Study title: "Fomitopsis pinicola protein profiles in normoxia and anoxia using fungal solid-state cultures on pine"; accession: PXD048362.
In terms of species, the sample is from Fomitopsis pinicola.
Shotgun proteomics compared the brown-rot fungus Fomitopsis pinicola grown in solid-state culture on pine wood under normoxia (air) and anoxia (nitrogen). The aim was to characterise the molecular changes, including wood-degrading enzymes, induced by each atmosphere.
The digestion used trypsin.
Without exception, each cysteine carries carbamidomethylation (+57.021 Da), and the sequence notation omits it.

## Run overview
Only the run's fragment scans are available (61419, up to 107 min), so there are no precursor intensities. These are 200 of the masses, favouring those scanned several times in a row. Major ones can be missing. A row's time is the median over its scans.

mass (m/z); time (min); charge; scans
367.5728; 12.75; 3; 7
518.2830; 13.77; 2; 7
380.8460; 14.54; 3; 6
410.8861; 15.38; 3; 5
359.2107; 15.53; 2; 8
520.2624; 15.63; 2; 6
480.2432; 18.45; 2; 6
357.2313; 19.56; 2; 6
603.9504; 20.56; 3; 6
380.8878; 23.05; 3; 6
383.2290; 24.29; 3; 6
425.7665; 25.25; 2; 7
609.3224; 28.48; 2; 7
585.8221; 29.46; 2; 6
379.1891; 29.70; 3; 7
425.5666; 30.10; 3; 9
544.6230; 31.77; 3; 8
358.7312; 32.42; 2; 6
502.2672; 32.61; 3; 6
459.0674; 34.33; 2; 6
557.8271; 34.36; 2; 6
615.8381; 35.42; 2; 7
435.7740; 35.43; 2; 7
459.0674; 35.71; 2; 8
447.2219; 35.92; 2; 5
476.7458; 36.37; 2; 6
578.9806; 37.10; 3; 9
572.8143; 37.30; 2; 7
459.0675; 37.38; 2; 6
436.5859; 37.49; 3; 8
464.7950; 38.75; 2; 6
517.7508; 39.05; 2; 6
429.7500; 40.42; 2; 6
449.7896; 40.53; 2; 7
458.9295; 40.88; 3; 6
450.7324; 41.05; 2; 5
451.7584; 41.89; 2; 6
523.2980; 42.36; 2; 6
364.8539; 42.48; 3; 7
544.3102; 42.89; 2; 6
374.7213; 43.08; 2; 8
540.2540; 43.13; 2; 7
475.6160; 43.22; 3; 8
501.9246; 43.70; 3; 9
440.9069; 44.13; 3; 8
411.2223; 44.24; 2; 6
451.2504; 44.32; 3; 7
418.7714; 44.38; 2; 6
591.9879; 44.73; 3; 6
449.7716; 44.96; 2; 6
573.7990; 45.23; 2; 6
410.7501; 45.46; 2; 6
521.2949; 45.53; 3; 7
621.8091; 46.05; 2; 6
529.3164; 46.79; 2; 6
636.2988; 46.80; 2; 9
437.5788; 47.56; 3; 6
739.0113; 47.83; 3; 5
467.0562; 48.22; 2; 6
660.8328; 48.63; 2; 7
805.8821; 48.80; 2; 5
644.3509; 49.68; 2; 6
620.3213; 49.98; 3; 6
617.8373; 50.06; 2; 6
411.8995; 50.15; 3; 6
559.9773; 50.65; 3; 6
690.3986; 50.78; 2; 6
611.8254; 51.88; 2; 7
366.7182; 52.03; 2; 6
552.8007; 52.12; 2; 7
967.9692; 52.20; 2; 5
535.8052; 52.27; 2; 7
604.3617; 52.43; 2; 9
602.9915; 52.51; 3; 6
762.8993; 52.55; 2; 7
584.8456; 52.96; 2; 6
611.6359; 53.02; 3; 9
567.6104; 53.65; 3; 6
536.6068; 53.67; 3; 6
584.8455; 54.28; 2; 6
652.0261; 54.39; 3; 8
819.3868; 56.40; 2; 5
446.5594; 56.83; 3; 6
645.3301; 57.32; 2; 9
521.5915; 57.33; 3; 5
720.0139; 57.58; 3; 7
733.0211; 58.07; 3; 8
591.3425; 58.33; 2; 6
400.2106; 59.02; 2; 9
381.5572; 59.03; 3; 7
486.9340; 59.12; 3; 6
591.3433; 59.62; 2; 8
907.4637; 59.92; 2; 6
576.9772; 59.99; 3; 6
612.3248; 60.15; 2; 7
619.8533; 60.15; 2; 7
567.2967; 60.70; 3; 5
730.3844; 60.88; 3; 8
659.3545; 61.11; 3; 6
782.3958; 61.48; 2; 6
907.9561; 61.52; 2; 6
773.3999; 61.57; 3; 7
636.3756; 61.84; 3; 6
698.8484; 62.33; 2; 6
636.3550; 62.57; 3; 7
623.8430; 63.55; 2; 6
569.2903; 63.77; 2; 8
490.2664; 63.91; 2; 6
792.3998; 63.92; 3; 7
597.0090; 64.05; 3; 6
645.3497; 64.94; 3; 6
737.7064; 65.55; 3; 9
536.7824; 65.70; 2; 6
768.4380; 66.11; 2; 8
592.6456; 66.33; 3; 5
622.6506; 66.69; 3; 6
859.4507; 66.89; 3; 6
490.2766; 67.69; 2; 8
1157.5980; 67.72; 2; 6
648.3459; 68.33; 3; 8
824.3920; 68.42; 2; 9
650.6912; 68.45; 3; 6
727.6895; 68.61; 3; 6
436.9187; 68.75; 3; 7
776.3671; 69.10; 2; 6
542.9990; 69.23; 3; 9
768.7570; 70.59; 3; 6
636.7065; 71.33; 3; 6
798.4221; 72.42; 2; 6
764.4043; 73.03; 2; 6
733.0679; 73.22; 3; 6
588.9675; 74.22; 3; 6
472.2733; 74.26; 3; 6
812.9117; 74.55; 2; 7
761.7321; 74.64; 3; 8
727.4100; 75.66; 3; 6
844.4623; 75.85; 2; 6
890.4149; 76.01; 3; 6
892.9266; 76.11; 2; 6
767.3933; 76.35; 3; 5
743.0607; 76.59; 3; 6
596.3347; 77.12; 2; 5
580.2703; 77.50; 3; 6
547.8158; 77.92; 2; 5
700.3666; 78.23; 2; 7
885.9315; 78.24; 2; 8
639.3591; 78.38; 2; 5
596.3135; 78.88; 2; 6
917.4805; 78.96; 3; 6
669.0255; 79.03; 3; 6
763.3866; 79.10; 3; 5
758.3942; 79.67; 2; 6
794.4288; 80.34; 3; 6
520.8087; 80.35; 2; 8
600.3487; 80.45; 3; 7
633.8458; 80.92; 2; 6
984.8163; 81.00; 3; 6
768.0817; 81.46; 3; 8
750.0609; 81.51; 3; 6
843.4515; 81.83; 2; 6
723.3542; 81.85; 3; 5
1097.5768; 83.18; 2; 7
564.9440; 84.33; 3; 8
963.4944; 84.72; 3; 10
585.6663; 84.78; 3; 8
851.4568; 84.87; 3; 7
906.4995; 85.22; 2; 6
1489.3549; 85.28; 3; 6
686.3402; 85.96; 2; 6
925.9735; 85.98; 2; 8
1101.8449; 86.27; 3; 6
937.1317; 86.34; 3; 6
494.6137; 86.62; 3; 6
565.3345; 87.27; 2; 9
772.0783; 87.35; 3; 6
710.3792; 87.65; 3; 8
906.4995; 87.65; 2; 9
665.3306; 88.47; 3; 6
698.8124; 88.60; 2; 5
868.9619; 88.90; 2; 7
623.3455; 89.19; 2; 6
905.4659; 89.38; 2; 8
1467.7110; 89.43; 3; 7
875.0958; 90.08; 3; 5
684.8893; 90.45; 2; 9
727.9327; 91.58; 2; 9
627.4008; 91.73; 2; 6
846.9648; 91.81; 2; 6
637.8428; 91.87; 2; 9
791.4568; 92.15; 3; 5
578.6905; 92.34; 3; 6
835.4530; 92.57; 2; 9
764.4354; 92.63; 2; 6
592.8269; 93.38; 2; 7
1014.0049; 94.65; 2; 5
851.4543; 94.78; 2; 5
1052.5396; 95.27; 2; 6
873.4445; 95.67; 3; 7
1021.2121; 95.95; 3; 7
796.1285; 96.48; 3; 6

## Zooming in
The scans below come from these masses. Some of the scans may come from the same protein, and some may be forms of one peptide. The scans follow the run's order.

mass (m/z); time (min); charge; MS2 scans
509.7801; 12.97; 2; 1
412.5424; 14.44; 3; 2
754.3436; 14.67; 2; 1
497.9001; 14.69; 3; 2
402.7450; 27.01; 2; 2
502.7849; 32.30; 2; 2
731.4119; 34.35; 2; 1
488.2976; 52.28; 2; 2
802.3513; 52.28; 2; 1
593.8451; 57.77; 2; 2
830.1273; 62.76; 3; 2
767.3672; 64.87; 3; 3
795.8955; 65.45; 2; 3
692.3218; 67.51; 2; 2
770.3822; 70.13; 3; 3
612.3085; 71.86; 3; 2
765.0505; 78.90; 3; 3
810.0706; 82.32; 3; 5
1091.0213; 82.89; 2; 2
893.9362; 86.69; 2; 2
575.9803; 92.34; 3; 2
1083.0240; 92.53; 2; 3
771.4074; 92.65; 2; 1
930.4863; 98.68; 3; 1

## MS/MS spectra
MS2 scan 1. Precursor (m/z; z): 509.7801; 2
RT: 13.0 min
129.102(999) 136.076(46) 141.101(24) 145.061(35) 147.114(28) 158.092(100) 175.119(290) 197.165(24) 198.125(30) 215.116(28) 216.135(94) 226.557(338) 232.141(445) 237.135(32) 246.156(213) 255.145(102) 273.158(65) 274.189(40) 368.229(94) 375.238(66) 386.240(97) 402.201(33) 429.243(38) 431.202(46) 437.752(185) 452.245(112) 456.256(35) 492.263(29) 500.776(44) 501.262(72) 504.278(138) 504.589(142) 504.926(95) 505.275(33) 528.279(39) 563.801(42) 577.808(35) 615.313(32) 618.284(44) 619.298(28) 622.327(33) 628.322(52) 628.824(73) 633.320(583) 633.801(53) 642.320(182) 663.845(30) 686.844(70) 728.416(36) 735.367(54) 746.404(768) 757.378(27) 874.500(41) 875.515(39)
Identified fragments:
y1 175.119
y2 274.189
y3 375.238
y4 504.278
y5 633.320
y6 746.404
y7 874.500
y7²⁺ 437.752
b2 145.061
b3 273.158
b4 386.240
y1-NH3 158.092
y5-H2O 615.313
y7-NH3²⁺ 429.243
b3-H2O 255.145
b4-H2O 368.229
p-H2O²⁺ 500.776
p-NH3²⁺ 501.262
int. SK-H2O 198.125
int. SK 216.135
Assignment: GSKLEETVR, secure, 99%
Protein: Elongation factor 2 (FOMPIDRAFT_1023239, S8E972, Fomitopsis schrenkii)

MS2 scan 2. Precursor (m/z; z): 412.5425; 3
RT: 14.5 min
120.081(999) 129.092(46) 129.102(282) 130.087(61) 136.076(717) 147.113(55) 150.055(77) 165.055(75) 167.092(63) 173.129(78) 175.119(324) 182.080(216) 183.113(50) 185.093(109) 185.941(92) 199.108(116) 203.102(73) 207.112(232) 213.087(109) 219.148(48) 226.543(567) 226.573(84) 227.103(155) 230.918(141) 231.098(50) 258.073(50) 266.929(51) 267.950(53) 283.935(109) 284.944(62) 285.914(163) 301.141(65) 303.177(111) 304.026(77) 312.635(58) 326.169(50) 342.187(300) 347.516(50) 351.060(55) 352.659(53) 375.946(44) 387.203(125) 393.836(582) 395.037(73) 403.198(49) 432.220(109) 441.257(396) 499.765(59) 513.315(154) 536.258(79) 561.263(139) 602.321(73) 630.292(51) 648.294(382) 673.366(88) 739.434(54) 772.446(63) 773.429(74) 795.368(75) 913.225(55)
Identified fragments:
y1 175.119
y2 303.177
y3 432.220
y4 561.263
y5 648.294
y6 795.368
b3 342.187
b4 441.257
immonium F 120.081
Assignment: RGQVFSEEQR, secure, 99%
Protein: Elongation factor 2 (FOMPIDRAFT_1023239, S8E972, Fomitopsis schrenkii)

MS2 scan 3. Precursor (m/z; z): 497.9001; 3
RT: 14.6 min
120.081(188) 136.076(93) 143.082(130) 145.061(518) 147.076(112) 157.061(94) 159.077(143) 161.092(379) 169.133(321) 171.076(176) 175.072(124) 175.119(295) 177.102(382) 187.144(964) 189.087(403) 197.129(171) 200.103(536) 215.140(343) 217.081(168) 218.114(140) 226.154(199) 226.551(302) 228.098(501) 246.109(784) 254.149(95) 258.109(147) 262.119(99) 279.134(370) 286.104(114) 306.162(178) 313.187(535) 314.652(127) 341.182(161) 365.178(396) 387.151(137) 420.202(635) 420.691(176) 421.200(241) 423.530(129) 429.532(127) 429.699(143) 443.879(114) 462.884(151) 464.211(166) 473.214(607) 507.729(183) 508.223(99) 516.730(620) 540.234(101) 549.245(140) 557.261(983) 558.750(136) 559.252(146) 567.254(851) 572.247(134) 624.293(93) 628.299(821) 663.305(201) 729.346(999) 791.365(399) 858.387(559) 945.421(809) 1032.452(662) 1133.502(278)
Identified fragments:
y1 175.119
y2 306.162
y3 420.202
y4 557.261
y4²⁺ 279.134
y5 628.299
y5²⁺ 314.652
y6 729.346
y6²⁺ 365.178
y7 858.387
y7²⁺ 429.699
y8 945.421
y8²⁺ 473.214
y9 1032.452
y9²⁺ 516.730
y10 1133.502
y10²⁺ 567.254
b2 145.061
b3 246.109
y4-NH3 540.234
y7-H2O²⁺ 420.691
y8-H2O²⁺ 464.211
y9-H2O²⁺ 507.729
b3-H2O 228.098
b4-H2O 341.182
a3 218.114
int. SS-CO 147.076
int. SS-H2O 157.061
int. GT 159.077
int. TS-CO 161.092
int. TS-H2O 171.076
int. SS 175.072
int. TL-CO 187.144
int. TS 189.087
int. TL-H2O 197.129
int. TL 215.140
int. SE 217.081
Assignment: SGTLTSSETAHNMR, secure, 99%
Protein: Elongation factor 2 (FOMPIDRAFT_1023239, S8E972, Fomitopsis schrenkii)

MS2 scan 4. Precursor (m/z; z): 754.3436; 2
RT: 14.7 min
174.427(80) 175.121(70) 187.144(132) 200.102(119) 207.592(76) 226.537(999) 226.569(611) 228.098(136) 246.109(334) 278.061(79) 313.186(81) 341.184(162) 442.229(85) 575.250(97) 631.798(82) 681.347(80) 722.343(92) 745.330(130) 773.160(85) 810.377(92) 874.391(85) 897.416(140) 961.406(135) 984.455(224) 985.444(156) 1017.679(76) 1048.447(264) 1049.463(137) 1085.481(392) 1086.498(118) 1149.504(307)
Relative to scan 3, the neutral mass is about 15.99 Da heavier. Shared peaks include scan 3's b3 and y1. Moved by the same mass: scan 3's y6 to 745.330, y7 to 874.391, y8 to 961.406, y9 to 1048.447, y10 to 1149.504.
Identified fragments:
y1 175.121
y6 745.330
y7 874.391
y8 961.406
y9 1048.447
y10 1149.504
y10²⁺ 575.250
y11²⁺ 631.798
b3 246.109
y6-CH4SO 681.347
y8-CH4SO 897.416
y9-CH4SO 984.455
b3-H2O 228.098
b4-H2O 341.184
b5-H2O 442.229
p-CH4SO²⁺ 722.343
Assignment: SGTLTSSETAHNM[Oxidation]R, secure, 99%
Protein: Elongation factor 2 (FOMPIDRAFT_1023239, S8E972, Fomitopsis schrenkii)

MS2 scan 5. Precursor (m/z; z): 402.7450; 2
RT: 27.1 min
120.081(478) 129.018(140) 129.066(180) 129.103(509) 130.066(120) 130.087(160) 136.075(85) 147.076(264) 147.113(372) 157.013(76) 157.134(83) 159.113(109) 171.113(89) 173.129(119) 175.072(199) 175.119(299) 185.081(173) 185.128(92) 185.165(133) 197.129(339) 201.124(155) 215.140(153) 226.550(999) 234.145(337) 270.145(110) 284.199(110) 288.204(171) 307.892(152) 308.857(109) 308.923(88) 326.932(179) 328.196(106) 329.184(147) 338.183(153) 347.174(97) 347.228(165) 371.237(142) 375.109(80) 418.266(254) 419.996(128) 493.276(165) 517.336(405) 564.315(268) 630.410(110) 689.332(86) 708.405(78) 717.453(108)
Identified fragments:
y1 147.113
y2 234.145
y3 347.228
y4 418.266
y5 517.336
y6 630.410
y7 717.453
b2 175.072
y1-H2O 129.103
y1-NH3 130.087
y4-NH3²⁺ 201.124
b3-H2O 270.145
a2 147.076
int. IVA 284.199
Assignment: SSIVALSK, secure, 99%
Protein: Elongation factor 2 (FOMPIDRAFT_1023239, S8E972, Fomitopsis schrenkii)

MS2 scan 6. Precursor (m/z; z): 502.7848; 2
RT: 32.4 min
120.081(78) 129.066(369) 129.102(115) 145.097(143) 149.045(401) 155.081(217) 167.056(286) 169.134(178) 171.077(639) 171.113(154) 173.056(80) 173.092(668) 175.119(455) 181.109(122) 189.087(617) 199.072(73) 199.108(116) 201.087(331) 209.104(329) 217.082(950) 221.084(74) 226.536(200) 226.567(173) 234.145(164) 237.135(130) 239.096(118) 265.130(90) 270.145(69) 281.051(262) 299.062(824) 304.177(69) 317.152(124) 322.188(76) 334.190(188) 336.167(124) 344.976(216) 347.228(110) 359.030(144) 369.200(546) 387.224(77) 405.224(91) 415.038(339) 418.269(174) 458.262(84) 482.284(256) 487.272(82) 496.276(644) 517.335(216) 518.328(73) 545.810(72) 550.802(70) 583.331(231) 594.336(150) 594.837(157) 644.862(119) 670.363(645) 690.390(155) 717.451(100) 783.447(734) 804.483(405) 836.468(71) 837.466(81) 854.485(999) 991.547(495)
Compared with scan 5, the neutral mass is about 200.08 Da heavier. The peaks in common include scan 5's y2, y3, y4, y5 and y7.
Identified fragments:
y2 234.145
y3 347.228
y4 418.269
y5 517.335
y7 717.451
y8 804.483
b2 201.087
y1-H2O 129.102
y9-H2O²⁺ 458.262
a2 173.092
Assignment: AESSIVALSK, probable, 90%
Protein: Elongation factor 2 (FOMPIDRAFT_1023239, S8E972, Fomitopsis schrenkii)
Another precursor seems to contribute: TDTPVHALSTLGHR (3+, m/z 502.27): y1 175.119, b2 217.082, y3 369.200, y4 482.284, y5 583.331, y6 670.363, y7 783.447, y8 854.485, y9 991.547

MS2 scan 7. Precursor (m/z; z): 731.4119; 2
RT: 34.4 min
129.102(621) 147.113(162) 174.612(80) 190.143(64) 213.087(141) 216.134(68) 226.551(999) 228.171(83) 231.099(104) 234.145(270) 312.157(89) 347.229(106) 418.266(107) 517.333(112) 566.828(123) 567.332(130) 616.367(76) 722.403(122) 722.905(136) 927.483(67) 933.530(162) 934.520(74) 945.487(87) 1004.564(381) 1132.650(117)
Relative to scan 6, this peptide measures about 457.25 Da heavier. Shared peaks include scan 6's y2, y3, y4 and y5.
Identified fragments:
y1 147.113
y2 234.145
y3 347.229
y4 418.266
y5 517.333
y9 933.530
y10 1004.564
y11 1132.650
y11²⁺ 566.828
y12²⁺ 616.367
b2 231.099
b9 945.487
y1-H2O 129.102
y2-H2O 216.134
b2-H2O 213.087
b3-H2O 312.157
b9-H2O 927.483
p-H2O²⁺ 722.403
p-NH3²⁺ 722.905
int. VK 228.171
y11²⁺ M+1 567.332
Assignment: ETVKAESSIVALSK, secure, 99%
Protein: Elongation factor 2 (FOMPIDRAFT_1023239, S8E972, Fomitopsis schrenkii)

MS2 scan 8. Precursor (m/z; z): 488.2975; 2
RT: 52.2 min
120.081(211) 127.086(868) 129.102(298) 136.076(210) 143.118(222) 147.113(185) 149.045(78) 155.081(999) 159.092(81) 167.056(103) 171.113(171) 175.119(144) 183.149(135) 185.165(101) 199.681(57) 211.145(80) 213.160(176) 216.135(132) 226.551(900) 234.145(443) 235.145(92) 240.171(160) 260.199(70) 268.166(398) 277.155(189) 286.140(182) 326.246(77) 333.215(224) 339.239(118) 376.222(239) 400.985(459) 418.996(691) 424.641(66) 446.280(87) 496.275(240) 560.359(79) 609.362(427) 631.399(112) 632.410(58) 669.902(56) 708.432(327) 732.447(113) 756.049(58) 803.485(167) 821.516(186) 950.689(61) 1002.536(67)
Identified fragments:
y1 147.113
y2 234.145
y3 333.215
y4 496.275
y5 609.362
y6 708.432
y7 821.516
b2 155.081
b3 268.166
y1-H2O 129.102
y2-H2O 216.135
a2 127.086
a3 240.171
int. PL-CO 183.149
int. LV-CO 185.165
int. PL 211.145
int. LV 213.160
int. LY 277.155
int. LVL 326.246
int. VLY 376.222
immonium Y 136.076
Assignment: GPLVLYVSK, secure, 99%
Protein: Elongation factor 2 (FOMPIDRAFT_1023239, S8E972, Fomitopsis schrenkii)

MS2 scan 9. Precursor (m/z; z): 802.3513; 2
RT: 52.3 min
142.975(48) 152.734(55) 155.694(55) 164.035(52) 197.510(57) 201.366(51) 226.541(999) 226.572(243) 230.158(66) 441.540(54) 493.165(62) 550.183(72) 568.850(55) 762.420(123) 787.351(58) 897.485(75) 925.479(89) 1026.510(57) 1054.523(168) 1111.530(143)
Identified fragments:
y4 493.165
y5 550.183
b6 762.420
b7 925.479
b8 1054.523
b9 1111.530
a7 897.485
Assignment: YRVETLYEGPM[Oxidation]DD, probable, 90%
Protein: Elongation factor 2 (FOMPIDRAFT_1023239, S8E972, Fomitopsis schrenkii)

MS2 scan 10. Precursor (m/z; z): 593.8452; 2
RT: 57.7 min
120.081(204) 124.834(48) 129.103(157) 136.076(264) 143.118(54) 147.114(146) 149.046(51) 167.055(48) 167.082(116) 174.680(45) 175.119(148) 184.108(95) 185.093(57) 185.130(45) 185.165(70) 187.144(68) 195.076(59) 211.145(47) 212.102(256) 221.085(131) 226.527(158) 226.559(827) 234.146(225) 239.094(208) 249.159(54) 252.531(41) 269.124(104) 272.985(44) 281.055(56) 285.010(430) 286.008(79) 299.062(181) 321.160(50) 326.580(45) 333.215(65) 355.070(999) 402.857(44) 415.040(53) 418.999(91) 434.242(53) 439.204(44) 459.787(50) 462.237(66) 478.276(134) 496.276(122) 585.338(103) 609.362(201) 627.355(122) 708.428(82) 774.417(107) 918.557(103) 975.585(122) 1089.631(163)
Against scan 8, the neutral mass is about 211.10 Da heavier. Shared peaks include scan 8's y1, y2, y3, y4, y5 and y6.
Identified fragments:
y1 147.114
y2 234.146
y3 333.215
y4 496.276
y5 609.362
y6 708.428
y8 918.557
y8²⁺ 459.787
y9 975.585
y10 1089.631
b2 212.102
b3 269.124
y1-H2O 129.103
b2-NH3 195.076
b5-NH3 462.237
a2 184.108
p-NH3²⁺ 585.338
immonium Y 136.076
Assignment: PNGPLVLYVSK, secure, 99%
Protein: Elongation factor 2 (FOMPIDRAFT_1023239, S8E972, Fomitopsis schrenkii)

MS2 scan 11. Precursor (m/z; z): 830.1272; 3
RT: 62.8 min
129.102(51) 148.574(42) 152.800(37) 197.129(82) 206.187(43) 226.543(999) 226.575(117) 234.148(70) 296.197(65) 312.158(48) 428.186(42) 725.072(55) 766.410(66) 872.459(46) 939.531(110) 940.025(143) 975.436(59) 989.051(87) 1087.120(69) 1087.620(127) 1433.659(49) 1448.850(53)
Identified fragments:
y2 234.148
y17²⁺ 939.531
y18²⁺ 989.051
y20²⁺ 1087.120
y1-H2O 129.102
y17²⁺ M+1 940.025
y20²⁺ M+1 1087.620
Assignment: ISDPVVPYRETVKAESSIVALSK, uncertain, 60% / something unlisted, uncertain, 40%
Protein: Elongation factor 2 (FOMPIDRAFT_1023239, S8E972, Fomitopsis schrenkii), if the peptide is right

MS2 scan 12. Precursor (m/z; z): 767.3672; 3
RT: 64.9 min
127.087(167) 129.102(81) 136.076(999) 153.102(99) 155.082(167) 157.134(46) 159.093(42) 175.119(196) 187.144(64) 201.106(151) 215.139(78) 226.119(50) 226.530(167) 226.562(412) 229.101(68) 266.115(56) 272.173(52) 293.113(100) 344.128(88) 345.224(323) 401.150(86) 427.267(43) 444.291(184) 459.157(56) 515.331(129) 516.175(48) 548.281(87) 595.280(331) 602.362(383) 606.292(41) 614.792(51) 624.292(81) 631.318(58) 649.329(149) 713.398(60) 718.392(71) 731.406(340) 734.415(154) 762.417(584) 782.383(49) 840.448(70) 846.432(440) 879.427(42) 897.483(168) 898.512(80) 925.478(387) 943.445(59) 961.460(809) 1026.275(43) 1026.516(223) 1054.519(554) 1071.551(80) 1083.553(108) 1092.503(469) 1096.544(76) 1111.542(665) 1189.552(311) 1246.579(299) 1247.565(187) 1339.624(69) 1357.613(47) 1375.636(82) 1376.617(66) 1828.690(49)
Against scan 9, this peptide measures about 696.39 Da heavier. Shared peaks include scan 9's b6, b7, b8 and b9. Moved by the same mass: scan 9's y4 to 1189.552 (y11 here), y5 to 1246.579 (y12 here).
Identified fragments:
y1 175.119
y3 345.224
y4 444.291
y5 515.331
y6 602.362
y7 731.406
y8 846.432
y9 961.460
y10 1092.503
y11 1189.552
y11²⁺ 595.280
y12 1246.579
b4 548.281
b5 649.329
b6 762.417
b7 925.478
b8 1054.519
b9 1111.542
b11 1339.624
y4-NH3 427.267
y7-H2O 713.398
y9-H2O 943.445
y12-H2O²⁺ 614.792
y13-H2O 1357.613
b5-H2O 631.318
a6 734.415
a7 897.483
a9 1083.553
int. GP-CO 127.087
int. GP 155.082
int. TL-CO 187.144
int. PM-CO 201.106
int. TL 215.139
int. PM 229.101
int. YE 293.113
int. PMD 344.128
int. GPMD 401.150
int. PMDD 459.157
immonium Y 136.076
Assignment: YRVETLYEGPMDDESAVGIR, secure, 99%
Protein: Elongation factor 2 (FOMPIDRAFT_1023239, S8E972, Fomitopsis schrenkii)

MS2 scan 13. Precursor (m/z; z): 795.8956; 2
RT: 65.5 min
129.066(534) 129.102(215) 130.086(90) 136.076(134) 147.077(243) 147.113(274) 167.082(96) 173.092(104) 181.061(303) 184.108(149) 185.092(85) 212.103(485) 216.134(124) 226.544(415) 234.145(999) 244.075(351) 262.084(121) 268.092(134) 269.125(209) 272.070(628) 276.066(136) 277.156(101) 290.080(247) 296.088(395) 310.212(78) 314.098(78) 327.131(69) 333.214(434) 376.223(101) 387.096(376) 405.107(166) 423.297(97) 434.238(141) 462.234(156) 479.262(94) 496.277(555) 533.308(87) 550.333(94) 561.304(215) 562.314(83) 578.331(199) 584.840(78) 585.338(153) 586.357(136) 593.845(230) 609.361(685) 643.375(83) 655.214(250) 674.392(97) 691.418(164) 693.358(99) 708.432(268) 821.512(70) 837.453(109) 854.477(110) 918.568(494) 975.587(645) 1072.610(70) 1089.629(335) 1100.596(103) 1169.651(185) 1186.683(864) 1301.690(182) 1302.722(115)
Compared with scan 10, this peptide measures about 404.10 Da heavier. Shared peaks include that scan's y2, y3, y4, y5, y6, y8, y9 and y10.
Identified fragments:
y1 147.113
y2 234.145
y3 333.214
y4 496.277
y5 609.361
y6 708.432
y7 821.512
y8 918.568
y9 975.587
y10 1089.629
y11 1186.683
y11²⁺ 593.845
b2 290.080
b3 405.107
y1-H2O 129.102
y1-NH3 130.086
y2-H2O 216.134
y10-NH3 1072.610
y11-NH3 1169.651
y11-H2O²⁺ 584.840
y11-NH3²⁺ 585.338
b2-H2O 272.070
b3-H2O 387.096
b6-H2O 655.214
a2 262.084
int. PN-CO 184.108
int. PN 212.103
int. PNG 269.125
int. CD 276.066
int. LY 277.156
int. PLV 310.212
int. DPN 327.131
int. VLY 376.223
int. PLVL 423.297
int. PNGPL 479.262
int. PNGPLV 578.331
int. PLVLY 586.357
immonium Y 136.076
Assignment: ECDPNGPLVLYVSK, secure, 99%
Protein: Elongation factor 2 (FOMPIDRAFT_1023239, S8E972, Fomitopsis schrenkii)

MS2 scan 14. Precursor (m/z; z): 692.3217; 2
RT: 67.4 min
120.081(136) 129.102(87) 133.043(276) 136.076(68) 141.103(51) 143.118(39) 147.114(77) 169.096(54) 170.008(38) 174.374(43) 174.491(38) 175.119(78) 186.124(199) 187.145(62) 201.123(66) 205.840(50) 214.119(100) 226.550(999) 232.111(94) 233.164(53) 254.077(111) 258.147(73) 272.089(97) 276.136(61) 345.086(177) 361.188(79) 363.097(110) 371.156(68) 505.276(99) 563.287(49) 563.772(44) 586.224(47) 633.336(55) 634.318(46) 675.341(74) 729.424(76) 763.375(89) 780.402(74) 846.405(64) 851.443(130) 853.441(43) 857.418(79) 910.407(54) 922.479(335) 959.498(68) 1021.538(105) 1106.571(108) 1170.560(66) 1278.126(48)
Identified fragments:
y1 147.114
y4 505.276
y5 633.336
y6 780.402
y7 851.443
y8 922.479
y9 1021.538
b3 363.097
y1-H2O 129.102
y6-NH3 763.375
b3-H2O 345.086
b6-H2O 586.224
immonium F 120.081
immonium C(cam) 133.043
Assignment: DSCVAAFQWATK, secure, 99%
Protein: Elongation factor 2 (FOMPIDRAFT_1023239, S8E972, Fomitopsis schrenkii)

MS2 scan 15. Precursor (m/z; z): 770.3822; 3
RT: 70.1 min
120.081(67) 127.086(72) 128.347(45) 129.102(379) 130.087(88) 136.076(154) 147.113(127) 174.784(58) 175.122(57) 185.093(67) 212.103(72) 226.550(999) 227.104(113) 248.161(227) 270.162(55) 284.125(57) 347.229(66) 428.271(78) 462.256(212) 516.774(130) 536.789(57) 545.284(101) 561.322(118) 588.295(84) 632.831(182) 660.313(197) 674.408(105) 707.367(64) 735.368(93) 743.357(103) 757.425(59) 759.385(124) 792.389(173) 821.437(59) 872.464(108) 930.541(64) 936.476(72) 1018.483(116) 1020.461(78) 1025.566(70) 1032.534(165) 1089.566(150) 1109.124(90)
Identified fragments:
y1 147.113
y2 248.161
y3 347.229
y4 462.256
y5 561.322
y6 674.408
y7 821.437
y9 1032.534
y9²⁺ 516.774
y10 1089.566
y10²⁺ 545.284
y14²⁺ 759.385
b3 428.271
b4 588.295
b5 735.368
b6 792.389
b8 1018.483
y1-H2O 129.102
y1-NH3 130.087
y10-CH4SO 1025.566
a5 707.367
int. PN 212.103
int. PE 227.104
int. GPE 284.125
immonium F 120.081
Assignment: KIWCFGPETTGPNM[Oxidation]LVDVTK, secure, 99%
Protein: Elongation factor 2 (FOMPIDRAFT_1023239, S8E972, Fomitopsis schrenkii)

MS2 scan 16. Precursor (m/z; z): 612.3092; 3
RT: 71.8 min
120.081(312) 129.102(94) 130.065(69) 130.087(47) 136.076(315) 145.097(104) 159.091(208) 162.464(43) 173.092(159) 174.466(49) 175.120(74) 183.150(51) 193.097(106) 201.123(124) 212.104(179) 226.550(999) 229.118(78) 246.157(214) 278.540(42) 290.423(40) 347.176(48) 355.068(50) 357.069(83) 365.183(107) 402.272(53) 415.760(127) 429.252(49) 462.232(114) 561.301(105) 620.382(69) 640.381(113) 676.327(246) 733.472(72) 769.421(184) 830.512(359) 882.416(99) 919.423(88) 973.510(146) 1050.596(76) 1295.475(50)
Identified fragments:
y1 175.120
y2 246.157
y4 462.232
y5 561.301
y6 676.327
y8 919.423
b6 640.381
b7 769.421
b9 973.510
immonium F 120.081
immonium W 159.091
Assignment: ARILADEFGWDVTDAR, secure, 99%
Protein: Elongation factor 2 (FOMPIDRAFT_1023239, S8E972, Fomitopsis schrenkii)

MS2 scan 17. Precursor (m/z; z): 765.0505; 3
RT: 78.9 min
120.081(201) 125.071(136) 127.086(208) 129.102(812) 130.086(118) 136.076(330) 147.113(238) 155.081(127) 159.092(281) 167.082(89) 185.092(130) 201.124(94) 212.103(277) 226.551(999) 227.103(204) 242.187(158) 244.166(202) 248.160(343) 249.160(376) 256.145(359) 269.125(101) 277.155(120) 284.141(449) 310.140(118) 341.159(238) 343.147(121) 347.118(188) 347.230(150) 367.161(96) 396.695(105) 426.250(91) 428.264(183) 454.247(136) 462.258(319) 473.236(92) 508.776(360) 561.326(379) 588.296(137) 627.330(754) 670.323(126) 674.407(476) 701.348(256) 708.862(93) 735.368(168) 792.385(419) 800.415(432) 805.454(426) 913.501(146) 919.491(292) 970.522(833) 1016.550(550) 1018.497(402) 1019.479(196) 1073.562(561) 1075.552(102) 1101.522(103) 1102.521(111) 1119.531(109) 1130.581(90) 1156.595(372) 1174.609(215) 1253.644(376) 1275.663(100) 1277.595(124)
Compared with scan 15, the neutral mass is about 16.00 Da lighter. The peaks in common include scan 15's b6, b8, y1, y2, y3, y4, y5 and y6. Shifted by that mass, divided by the ion's charge: that scan's y7 to 805.454, y9 to 1016.550, y9²⁺ to 508.776, y10 to 1073.562.
Identified fragments:
y1 147.113
y2 248.160
y3 347.230
y4 462.258
y5 561.326
y6 674.407
y7 805.454
y8 919.491
y9 1016.550
y9²⁺ 508.776
y10 1073.562
y11 1174.609
y12 1275.663
b2 242.187
b3 428.264
b4 588.296
b5 735.368
b6 792.385
b6²⁺ 396.695
b8 1018.497
b9 1119.531
b11 1277.595
y1-H2O 129.102
y1-NH3 130.086
y11-H2O 1156.595
b9-H2O 1101.522
b9-NH3 1102.521
int. GP-CO 127.086
int. GP 155.081
int. VT 201.124
int. PN 212.103
int. PE 227.103
int. GPN 269.125
int. WC 347.118
int. PNMLVD 670.323
immonium F 120.081
immonium W 159.092
Assignment: KIWCFGPETTGPNMLVDVTK, secure, 99%
Protein: Elongation factor 2 (FOMPIDRAFT_1023239, S8E972, Fomitopsis schrenkii)
Another precursor seems to contribute: IYPWGIVEVDNPK (2+, m/z 765.40): y2 244.166, b2 277.155, y4 473.236, y6 701.348, y7 800.415, y8 913.501, y9 970.522

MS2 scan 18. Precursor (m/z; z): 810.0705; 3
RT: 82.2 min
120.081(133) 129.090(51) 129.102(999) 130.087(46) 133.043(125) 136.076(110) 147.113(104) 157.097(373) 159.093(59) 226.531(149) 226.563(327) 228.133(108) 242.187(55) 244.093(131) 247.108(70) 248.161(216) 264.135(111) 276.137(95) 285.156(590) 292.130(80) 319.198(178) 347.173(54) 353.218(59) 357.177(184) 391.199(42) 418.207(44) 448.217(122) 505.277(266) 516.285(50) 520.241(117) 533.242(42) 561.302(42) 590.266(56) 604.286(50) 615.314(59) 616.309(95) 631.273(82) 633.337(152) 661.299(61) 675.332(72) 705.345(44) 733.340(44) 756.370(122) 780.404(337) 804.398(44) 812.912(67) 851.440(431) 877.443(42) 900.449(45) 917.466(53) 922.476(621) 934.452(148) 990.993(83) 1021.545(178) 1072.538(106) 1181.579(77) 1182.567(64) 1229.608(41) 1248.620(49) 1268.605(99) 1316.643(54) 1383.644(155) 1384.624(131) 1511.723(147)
Relative to scan 14, the neutral mass is about 1044.56 Da heavier. Shared peaks include that scan's y1, y4, y5, y6, y7, y8 and y9.
Identified fragments:
y1 147.113
y2 248.161
y3 319.198
y4 505.277
y5 633.337
y6 780.404
y7 851.440
y8 922.476
y9 1021.545
y10 1181.579
y11 1268.605
y12 1383.644
y13 1511.723
y13²⁺ 756.370
y14²⁺ 812.912
y15²⁺ 877.443
y16²⁺ 934.452
y17²⁺ 990.993
y18²⁺ 1072.538
b2 157.097
b3 285.156
b4 448.217
b5 561.302
b7 804.398
b8 917.466
y1-NH3 130.087
y5-H2O 615.314
y5-NH3 616.309
b8-NH3 900.449
b11-H2O 1229.608
a2 129.102
int. VQ 228.133
int. IK 242.187
int. NE 244.093
int. QY-CO 264.135
int. FQ 276.137
int. QY 292.130
int. AFQ 347.173
int. LNE 357.177
int. VQY 391.199
int. AAFQ 418.207
int. YLNE 520.241
immonium F 120.081
immonium C(cam) 133.043
immonium Y 136.076
immonium W 159.093
Assignment: GVQYLNEIKDSCVAAFQWATK, secure, 99%
Protein: Elongation factor 2 (FOMPIDRAFT_1023239, S8E972, Fomitopsis schrenkii)

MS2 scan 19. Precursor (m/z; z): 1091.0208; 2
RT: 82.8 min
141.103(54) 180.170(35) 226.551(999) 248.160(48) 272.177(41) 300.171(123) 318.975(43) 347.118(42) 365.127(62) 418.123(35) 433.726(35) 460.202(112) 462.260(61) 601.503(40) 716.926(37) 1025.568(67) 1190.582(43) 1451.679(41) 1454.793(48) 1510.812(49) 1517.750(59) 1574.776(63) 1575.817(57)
Compared with scan 15, this peptide measures about 128.10 Da lighter. The peaks in common include that scan's y2 and y4. Moved by the same mass: that scan's b3 to 300.171 (b2 here), b4 to 460.202 (b3 here).
Identified fragments:
y2 248.160
y4 462.260
y14 1517.750
y15 1574.776
b2 300.171
b3 460.202
y10-CH4SO 1025.568
a2 272.177
int. CFG 365.127
Assignment: IWCFGPETTGPNM[Oxidation]LVDVTK, probable, 90%
Protein: Elongation factor 2 (FOMPIDRAFT_1023239, S8E972, Fomitopsis schrenkii)

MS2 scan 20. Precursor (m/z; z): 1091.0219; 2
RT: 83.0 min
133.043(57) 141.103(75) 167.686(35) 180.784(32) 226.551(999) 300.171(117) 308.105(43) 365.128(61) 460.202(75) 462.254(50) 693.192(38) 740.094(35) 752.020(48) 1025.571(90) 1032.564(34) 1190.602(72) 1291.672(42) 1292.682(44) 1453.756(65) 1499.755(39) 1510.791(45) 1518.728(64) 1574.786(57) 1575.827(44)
Same precursor as scan 19 and at about the same time. Recurring here: scan 19's b2, b3, y4 and y15.
Identified fragments:
y4 462.254
y11 1190.602
y12 1291.672
y15 1574.786
b2 300.171
b3 460.202
y10-CH4SO 1025.571
y14-CH4SO 1453.756
y14-H2O 1499.755
immonium C(cam) 133.043
y12 M+1 1292.682
Assignment: IWCFGPETTGPNM[Oxidation]LVDVTK, probable, 90%
Protein: Elongation factor 2 (FOMPIDRAFT_1023239, S8E972, Fomitopsis schrenkii)

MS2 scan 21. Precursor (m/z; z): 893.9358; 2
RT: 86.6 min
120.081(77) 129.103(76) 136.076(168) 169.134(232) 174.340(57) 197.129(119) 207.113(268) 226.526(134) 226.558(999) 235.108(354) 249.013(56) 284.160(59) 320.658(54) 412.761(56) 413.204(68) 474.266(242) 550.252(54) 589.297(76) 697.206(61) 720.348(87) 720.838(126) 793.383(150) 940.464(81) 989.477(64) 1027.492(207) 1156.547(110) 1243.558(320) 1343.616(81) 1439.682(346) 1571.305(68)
Identified fragments:
y4 474.266
y5 589.297
y7 793.383
y8 940.464
y9 1027.492
y10 1156.547
y11 1243.558
y13 1439.682
y13²⁺ 720.348
b2 235.108
a2 207.113
int. PV-CO 169.134
int. PV 197.129
int. PVS 284.160
int. PVSE 413.204
immonium F 120.081
immonium Y 136.076
Assignment: AYLPVSESFGFN[Deamidated]GELR, secure, 99%
Protein: Elongation factor 2 (FOMPIDRAFT_1023239, S8E972, Fomitopsis schrenkii)

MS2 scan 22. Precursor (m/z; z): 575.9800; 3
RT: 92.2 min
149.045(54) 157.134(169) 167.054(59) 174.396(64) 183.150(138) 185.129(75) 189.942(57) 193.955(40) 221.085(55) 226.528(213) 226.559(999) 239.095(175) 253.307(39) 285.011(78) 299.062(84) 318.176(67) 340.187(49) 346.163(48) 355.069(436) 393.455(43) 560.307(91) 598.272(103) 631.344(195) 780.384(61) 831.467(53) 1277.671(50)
Identified fragments:
y3 318.176
y5 560.307
y6 631.344
y8 831.467
b2 185.129
a2 157.134
Assignment: ALPIEEELSLAIENGK, probable, 90%
Protein: Elongation factor 2 (FOMPIDRAFT_1023239, S8E972, Fomitopsis schrenkii)

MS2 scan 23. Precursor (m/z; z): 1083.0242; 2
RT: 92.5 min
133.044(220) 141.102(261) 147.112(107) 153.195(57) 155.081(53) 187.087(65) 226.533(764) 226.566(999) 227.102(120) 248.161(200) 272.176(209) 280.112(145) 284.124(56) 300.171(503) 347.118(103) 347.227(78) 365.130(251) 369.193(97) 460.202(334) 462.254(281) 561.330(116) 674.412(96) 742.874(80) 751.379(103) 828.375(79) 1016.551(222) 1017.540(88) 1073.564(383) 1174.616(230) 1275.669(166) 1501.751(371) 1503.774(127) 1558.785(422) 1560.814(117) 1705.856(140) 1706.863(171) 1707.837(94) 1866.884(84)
Relative to scan 19, this peptide measures about 15.99 Da lighter. Recurring here: that scan's b2, b3, y2 and y4. Shifted by that mass: that scan's y14 to 1501.751, y15 to 1558.785.
Identified fragments:
y1 147.112
y2 248.161
y3 347.227
y4 462.254
y5 561.330
y6 674.412
y9 1016.551
y10 1073.564
y11 1174.616
y12 1275.669
y14 1501.751
y14²⁺ 751.379
y15 1558.785
y16 1705.856
b2 300.171
b3 460.202
y14-NH3²⁺ 742.874
a2 272.176
int. GP 155.081
int. PE 227.102
int. GPE 284.124
int. WC 347.118
int. CFG 365.130
immonium C(cam) 133.044
y16 M+1 1706.863
Assignment: IWCFGPETTGPNMLVDVTK, secure, 99%
Protein: Elongation factor 2 (FOMPIDRAFT_1023239, S8E972, Fomitopsis schrenkii)

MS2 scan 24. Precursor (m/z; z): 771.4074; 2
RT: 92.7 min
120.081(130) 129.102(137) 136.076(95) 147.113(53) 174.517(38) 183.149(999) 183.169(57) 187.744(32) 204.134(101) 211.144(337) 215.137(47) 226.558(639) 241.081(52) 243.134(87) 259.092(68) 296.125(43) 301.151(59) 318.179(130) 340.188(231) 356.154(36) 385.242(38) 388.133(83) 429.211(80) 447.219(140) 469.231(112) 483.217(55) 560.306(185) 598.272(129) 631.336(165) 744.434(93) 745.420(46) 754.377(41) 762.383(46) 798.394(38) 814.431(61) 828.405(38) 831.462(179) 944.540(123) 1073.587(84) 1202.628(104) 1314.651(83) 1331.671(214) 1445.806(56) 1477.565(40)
Compared with scan 22, the neutral mass is about 184.12 Da lighter. Shared peaks include scan 22's y3, y5, y6 and y8.
Identified fragments:
y1 147.113
y2 204.134
y3 318.179
y4 447.219
y5 560.306
y6 631.336
y7 744.434
y8 831.462
y9 944.540
y10 1073.587
y11 1202.628
y12 1331.671
b2 211.144
b3 340.188
b4 469.231
b5 598.272
b7 798.394
y1-H2O 129.102
y3-NH3 301.151
y4-H2O 429.211
y8-NH3 814.431
y12-NH3 1314.651
a2 183.149
int. IE-CO 215.137
int. EE-H2O 241.081
int. IE 243.134
int. EE 259.092
int. LSLA 385.242
int. EEE 388.133
Assignment: PIEEELSLAIENGK, secure, 99%
Protein: Elongation factor 2 (FOMPIDRAFT_1023239, S8E972, Fomitopsis schrenkii)

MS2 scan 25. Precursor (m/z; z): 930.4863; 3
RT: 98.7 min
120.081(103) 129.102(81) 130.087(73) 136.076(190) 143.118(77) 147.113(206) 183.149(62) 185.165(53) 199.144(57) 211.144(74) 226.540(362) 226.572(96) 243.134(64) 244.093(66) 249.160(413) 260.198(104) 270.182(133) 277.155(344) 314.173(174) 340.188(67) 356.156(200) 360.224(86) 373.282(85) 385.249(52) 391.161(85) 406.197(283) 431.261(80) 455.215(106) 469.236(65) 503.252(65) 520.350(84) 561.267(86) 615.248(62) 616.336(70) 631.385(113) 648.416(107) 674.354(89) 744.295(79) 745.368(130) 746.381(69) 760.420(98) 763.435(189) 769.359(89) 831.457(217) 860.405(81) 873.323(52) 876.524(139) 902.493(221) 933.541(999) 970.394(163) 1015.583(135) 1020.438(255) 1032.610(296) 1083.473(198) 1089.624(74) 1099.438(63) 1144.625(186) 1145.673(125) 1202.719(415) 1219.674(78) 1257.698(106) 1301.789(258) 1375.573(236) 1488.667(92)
Identified fragments:
y1 147.113
y2 260.198
y3 373.282
y4 520.350
y5 648.416
y6 763.435
y7 876.524
y8 933.541
y9 1032.610
y11 1202.719
y12 1301.789
b2 277.155
b3 406.197
b4 503.252
b5 616.336
b6 745.368
b7 860.405
b8 1020.438
b12 1375.573
b13 1488.667
y1-H2O 129.102
y1-NH3 130.087
y5-NH3 631.385
y9-NH3 1015.583
a2 249.160
int. PI-CO 183.149
int. PI 211.144
int. IE 243.134
int. DQ 244.093
int. IVG 270.182
int. IEP 340.188
int. PSGN 356.156
int. DQF 391.161
int. PIED 455.215
int. PIEDC 615.248
immonium F 120.081
immonium Y 136.076
Assignment: YIEPIEDCPSGNIVGLVGIDQFLLK, secure, 99%
Protein: Elongation factor 2 (FOMPIDRAFT_1023239, S8E972, Fomitopsis schrenkii)

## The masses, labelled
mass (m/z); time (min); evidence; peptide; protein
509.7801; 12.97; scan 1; GSKLEETVR; Elongation factor 2 (S8E972)
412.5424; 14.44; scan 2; RGQVFSEEQR; Elongation factor 2 (S8E972)
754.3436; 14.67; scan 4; SGTLTSSETAHNM[Oxidation]R; Elongation factor 2 (S8E972)
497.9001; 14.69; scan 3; SGTLTSSETAHNMR; Elongation factor 2 (S8E972)
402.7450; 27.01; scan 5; SSIVALSK; Elongation factor 2 (S8E972)
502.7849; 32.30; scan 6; AESSIVALSK; Elongation factor 2 (S8E972)
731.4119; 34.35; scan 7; ETVKAESSIVALSK; Elongation factor 2 (S8E972)
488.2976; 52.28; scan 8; GPLVLYVSK; Elongation factor 2 (S8E972)
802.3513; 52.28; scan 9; YRVETLYEGPM[Oxidation]DD; Elongation factor 2 (S8E972)
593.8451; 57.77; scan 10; PNGPLVLYVSK; Elongation factor 2 (S8E972)
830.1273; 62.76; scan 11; ISDPVVPYRETVKAESSIVALSK (uncertain); Elongation factor 2 (S8E972), if the peptide is right
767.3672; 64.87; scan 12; YRVETLYEGPMDDESAVGIR; Elongation factor 2 (S8E972)
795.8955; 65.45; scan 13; ECDPNGPLVLYVSK; Elongation factor 2 (S8E972)
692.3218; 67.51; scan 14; DSCVAAFQWATK; Elongation factor 2 (S8E972)
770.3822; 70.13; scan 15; KIWCFGPETTGPNM[Oxidation]LVDVTK; Elongation factor 2 (S8E972)
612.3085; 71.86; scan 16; ARILADEFGWDVTDAR; Elongation factor 2 (S8E972)
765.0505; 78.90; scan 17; KIWCFGPETTGPNMLVDVTK; Elongation factor 2 (S8E972)
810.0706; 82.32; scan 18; GVQYLNEIKDSCVAAFQWATK; Elongation factor 2 (S8E972)
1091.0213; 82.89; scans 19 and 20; IWCFGPETTGPNM[Oxidation]LVDVTK; Elongation factor 2 (S8E972)
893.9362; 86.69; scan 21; AYLPVSESFGFN[Deamidated]GELR; Elongation factor 2 (S8E972)
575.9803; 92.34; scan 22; ALPIEEELSLAIENGK; Elongation factor 2 (S8E972)
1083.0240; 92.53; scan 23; IWCFGPETTGPNMLVDVTK; Elongation factor 2 (S8E972)
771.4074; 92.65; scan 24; PIEEELSLAIENGK; Elongation factor 2 (S8E972)
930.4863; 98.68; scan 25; YIEPIEDCPSGNIVGLVGIDQFLLK; Elongation factor 2 (S8E972)

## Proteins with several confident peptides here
- Scans 1, 2, 3, 4, 5, 6, 7, 8, 9, 10, 12, 13, 14, 15, 16, 17, 18, 19, 20, 21, 22, 23, 24 and 25: 20 peptides of Elongation factor 2 (FOMPIDRAFT_1023239, S8E972, Fomitopsis schrenkii). These scans cover residues 351-384, 441-479, 565-578, 590-605, 616-672, 751-760, 770-785 and 812-820 of its 842 residues. Scan 11 may belong here too.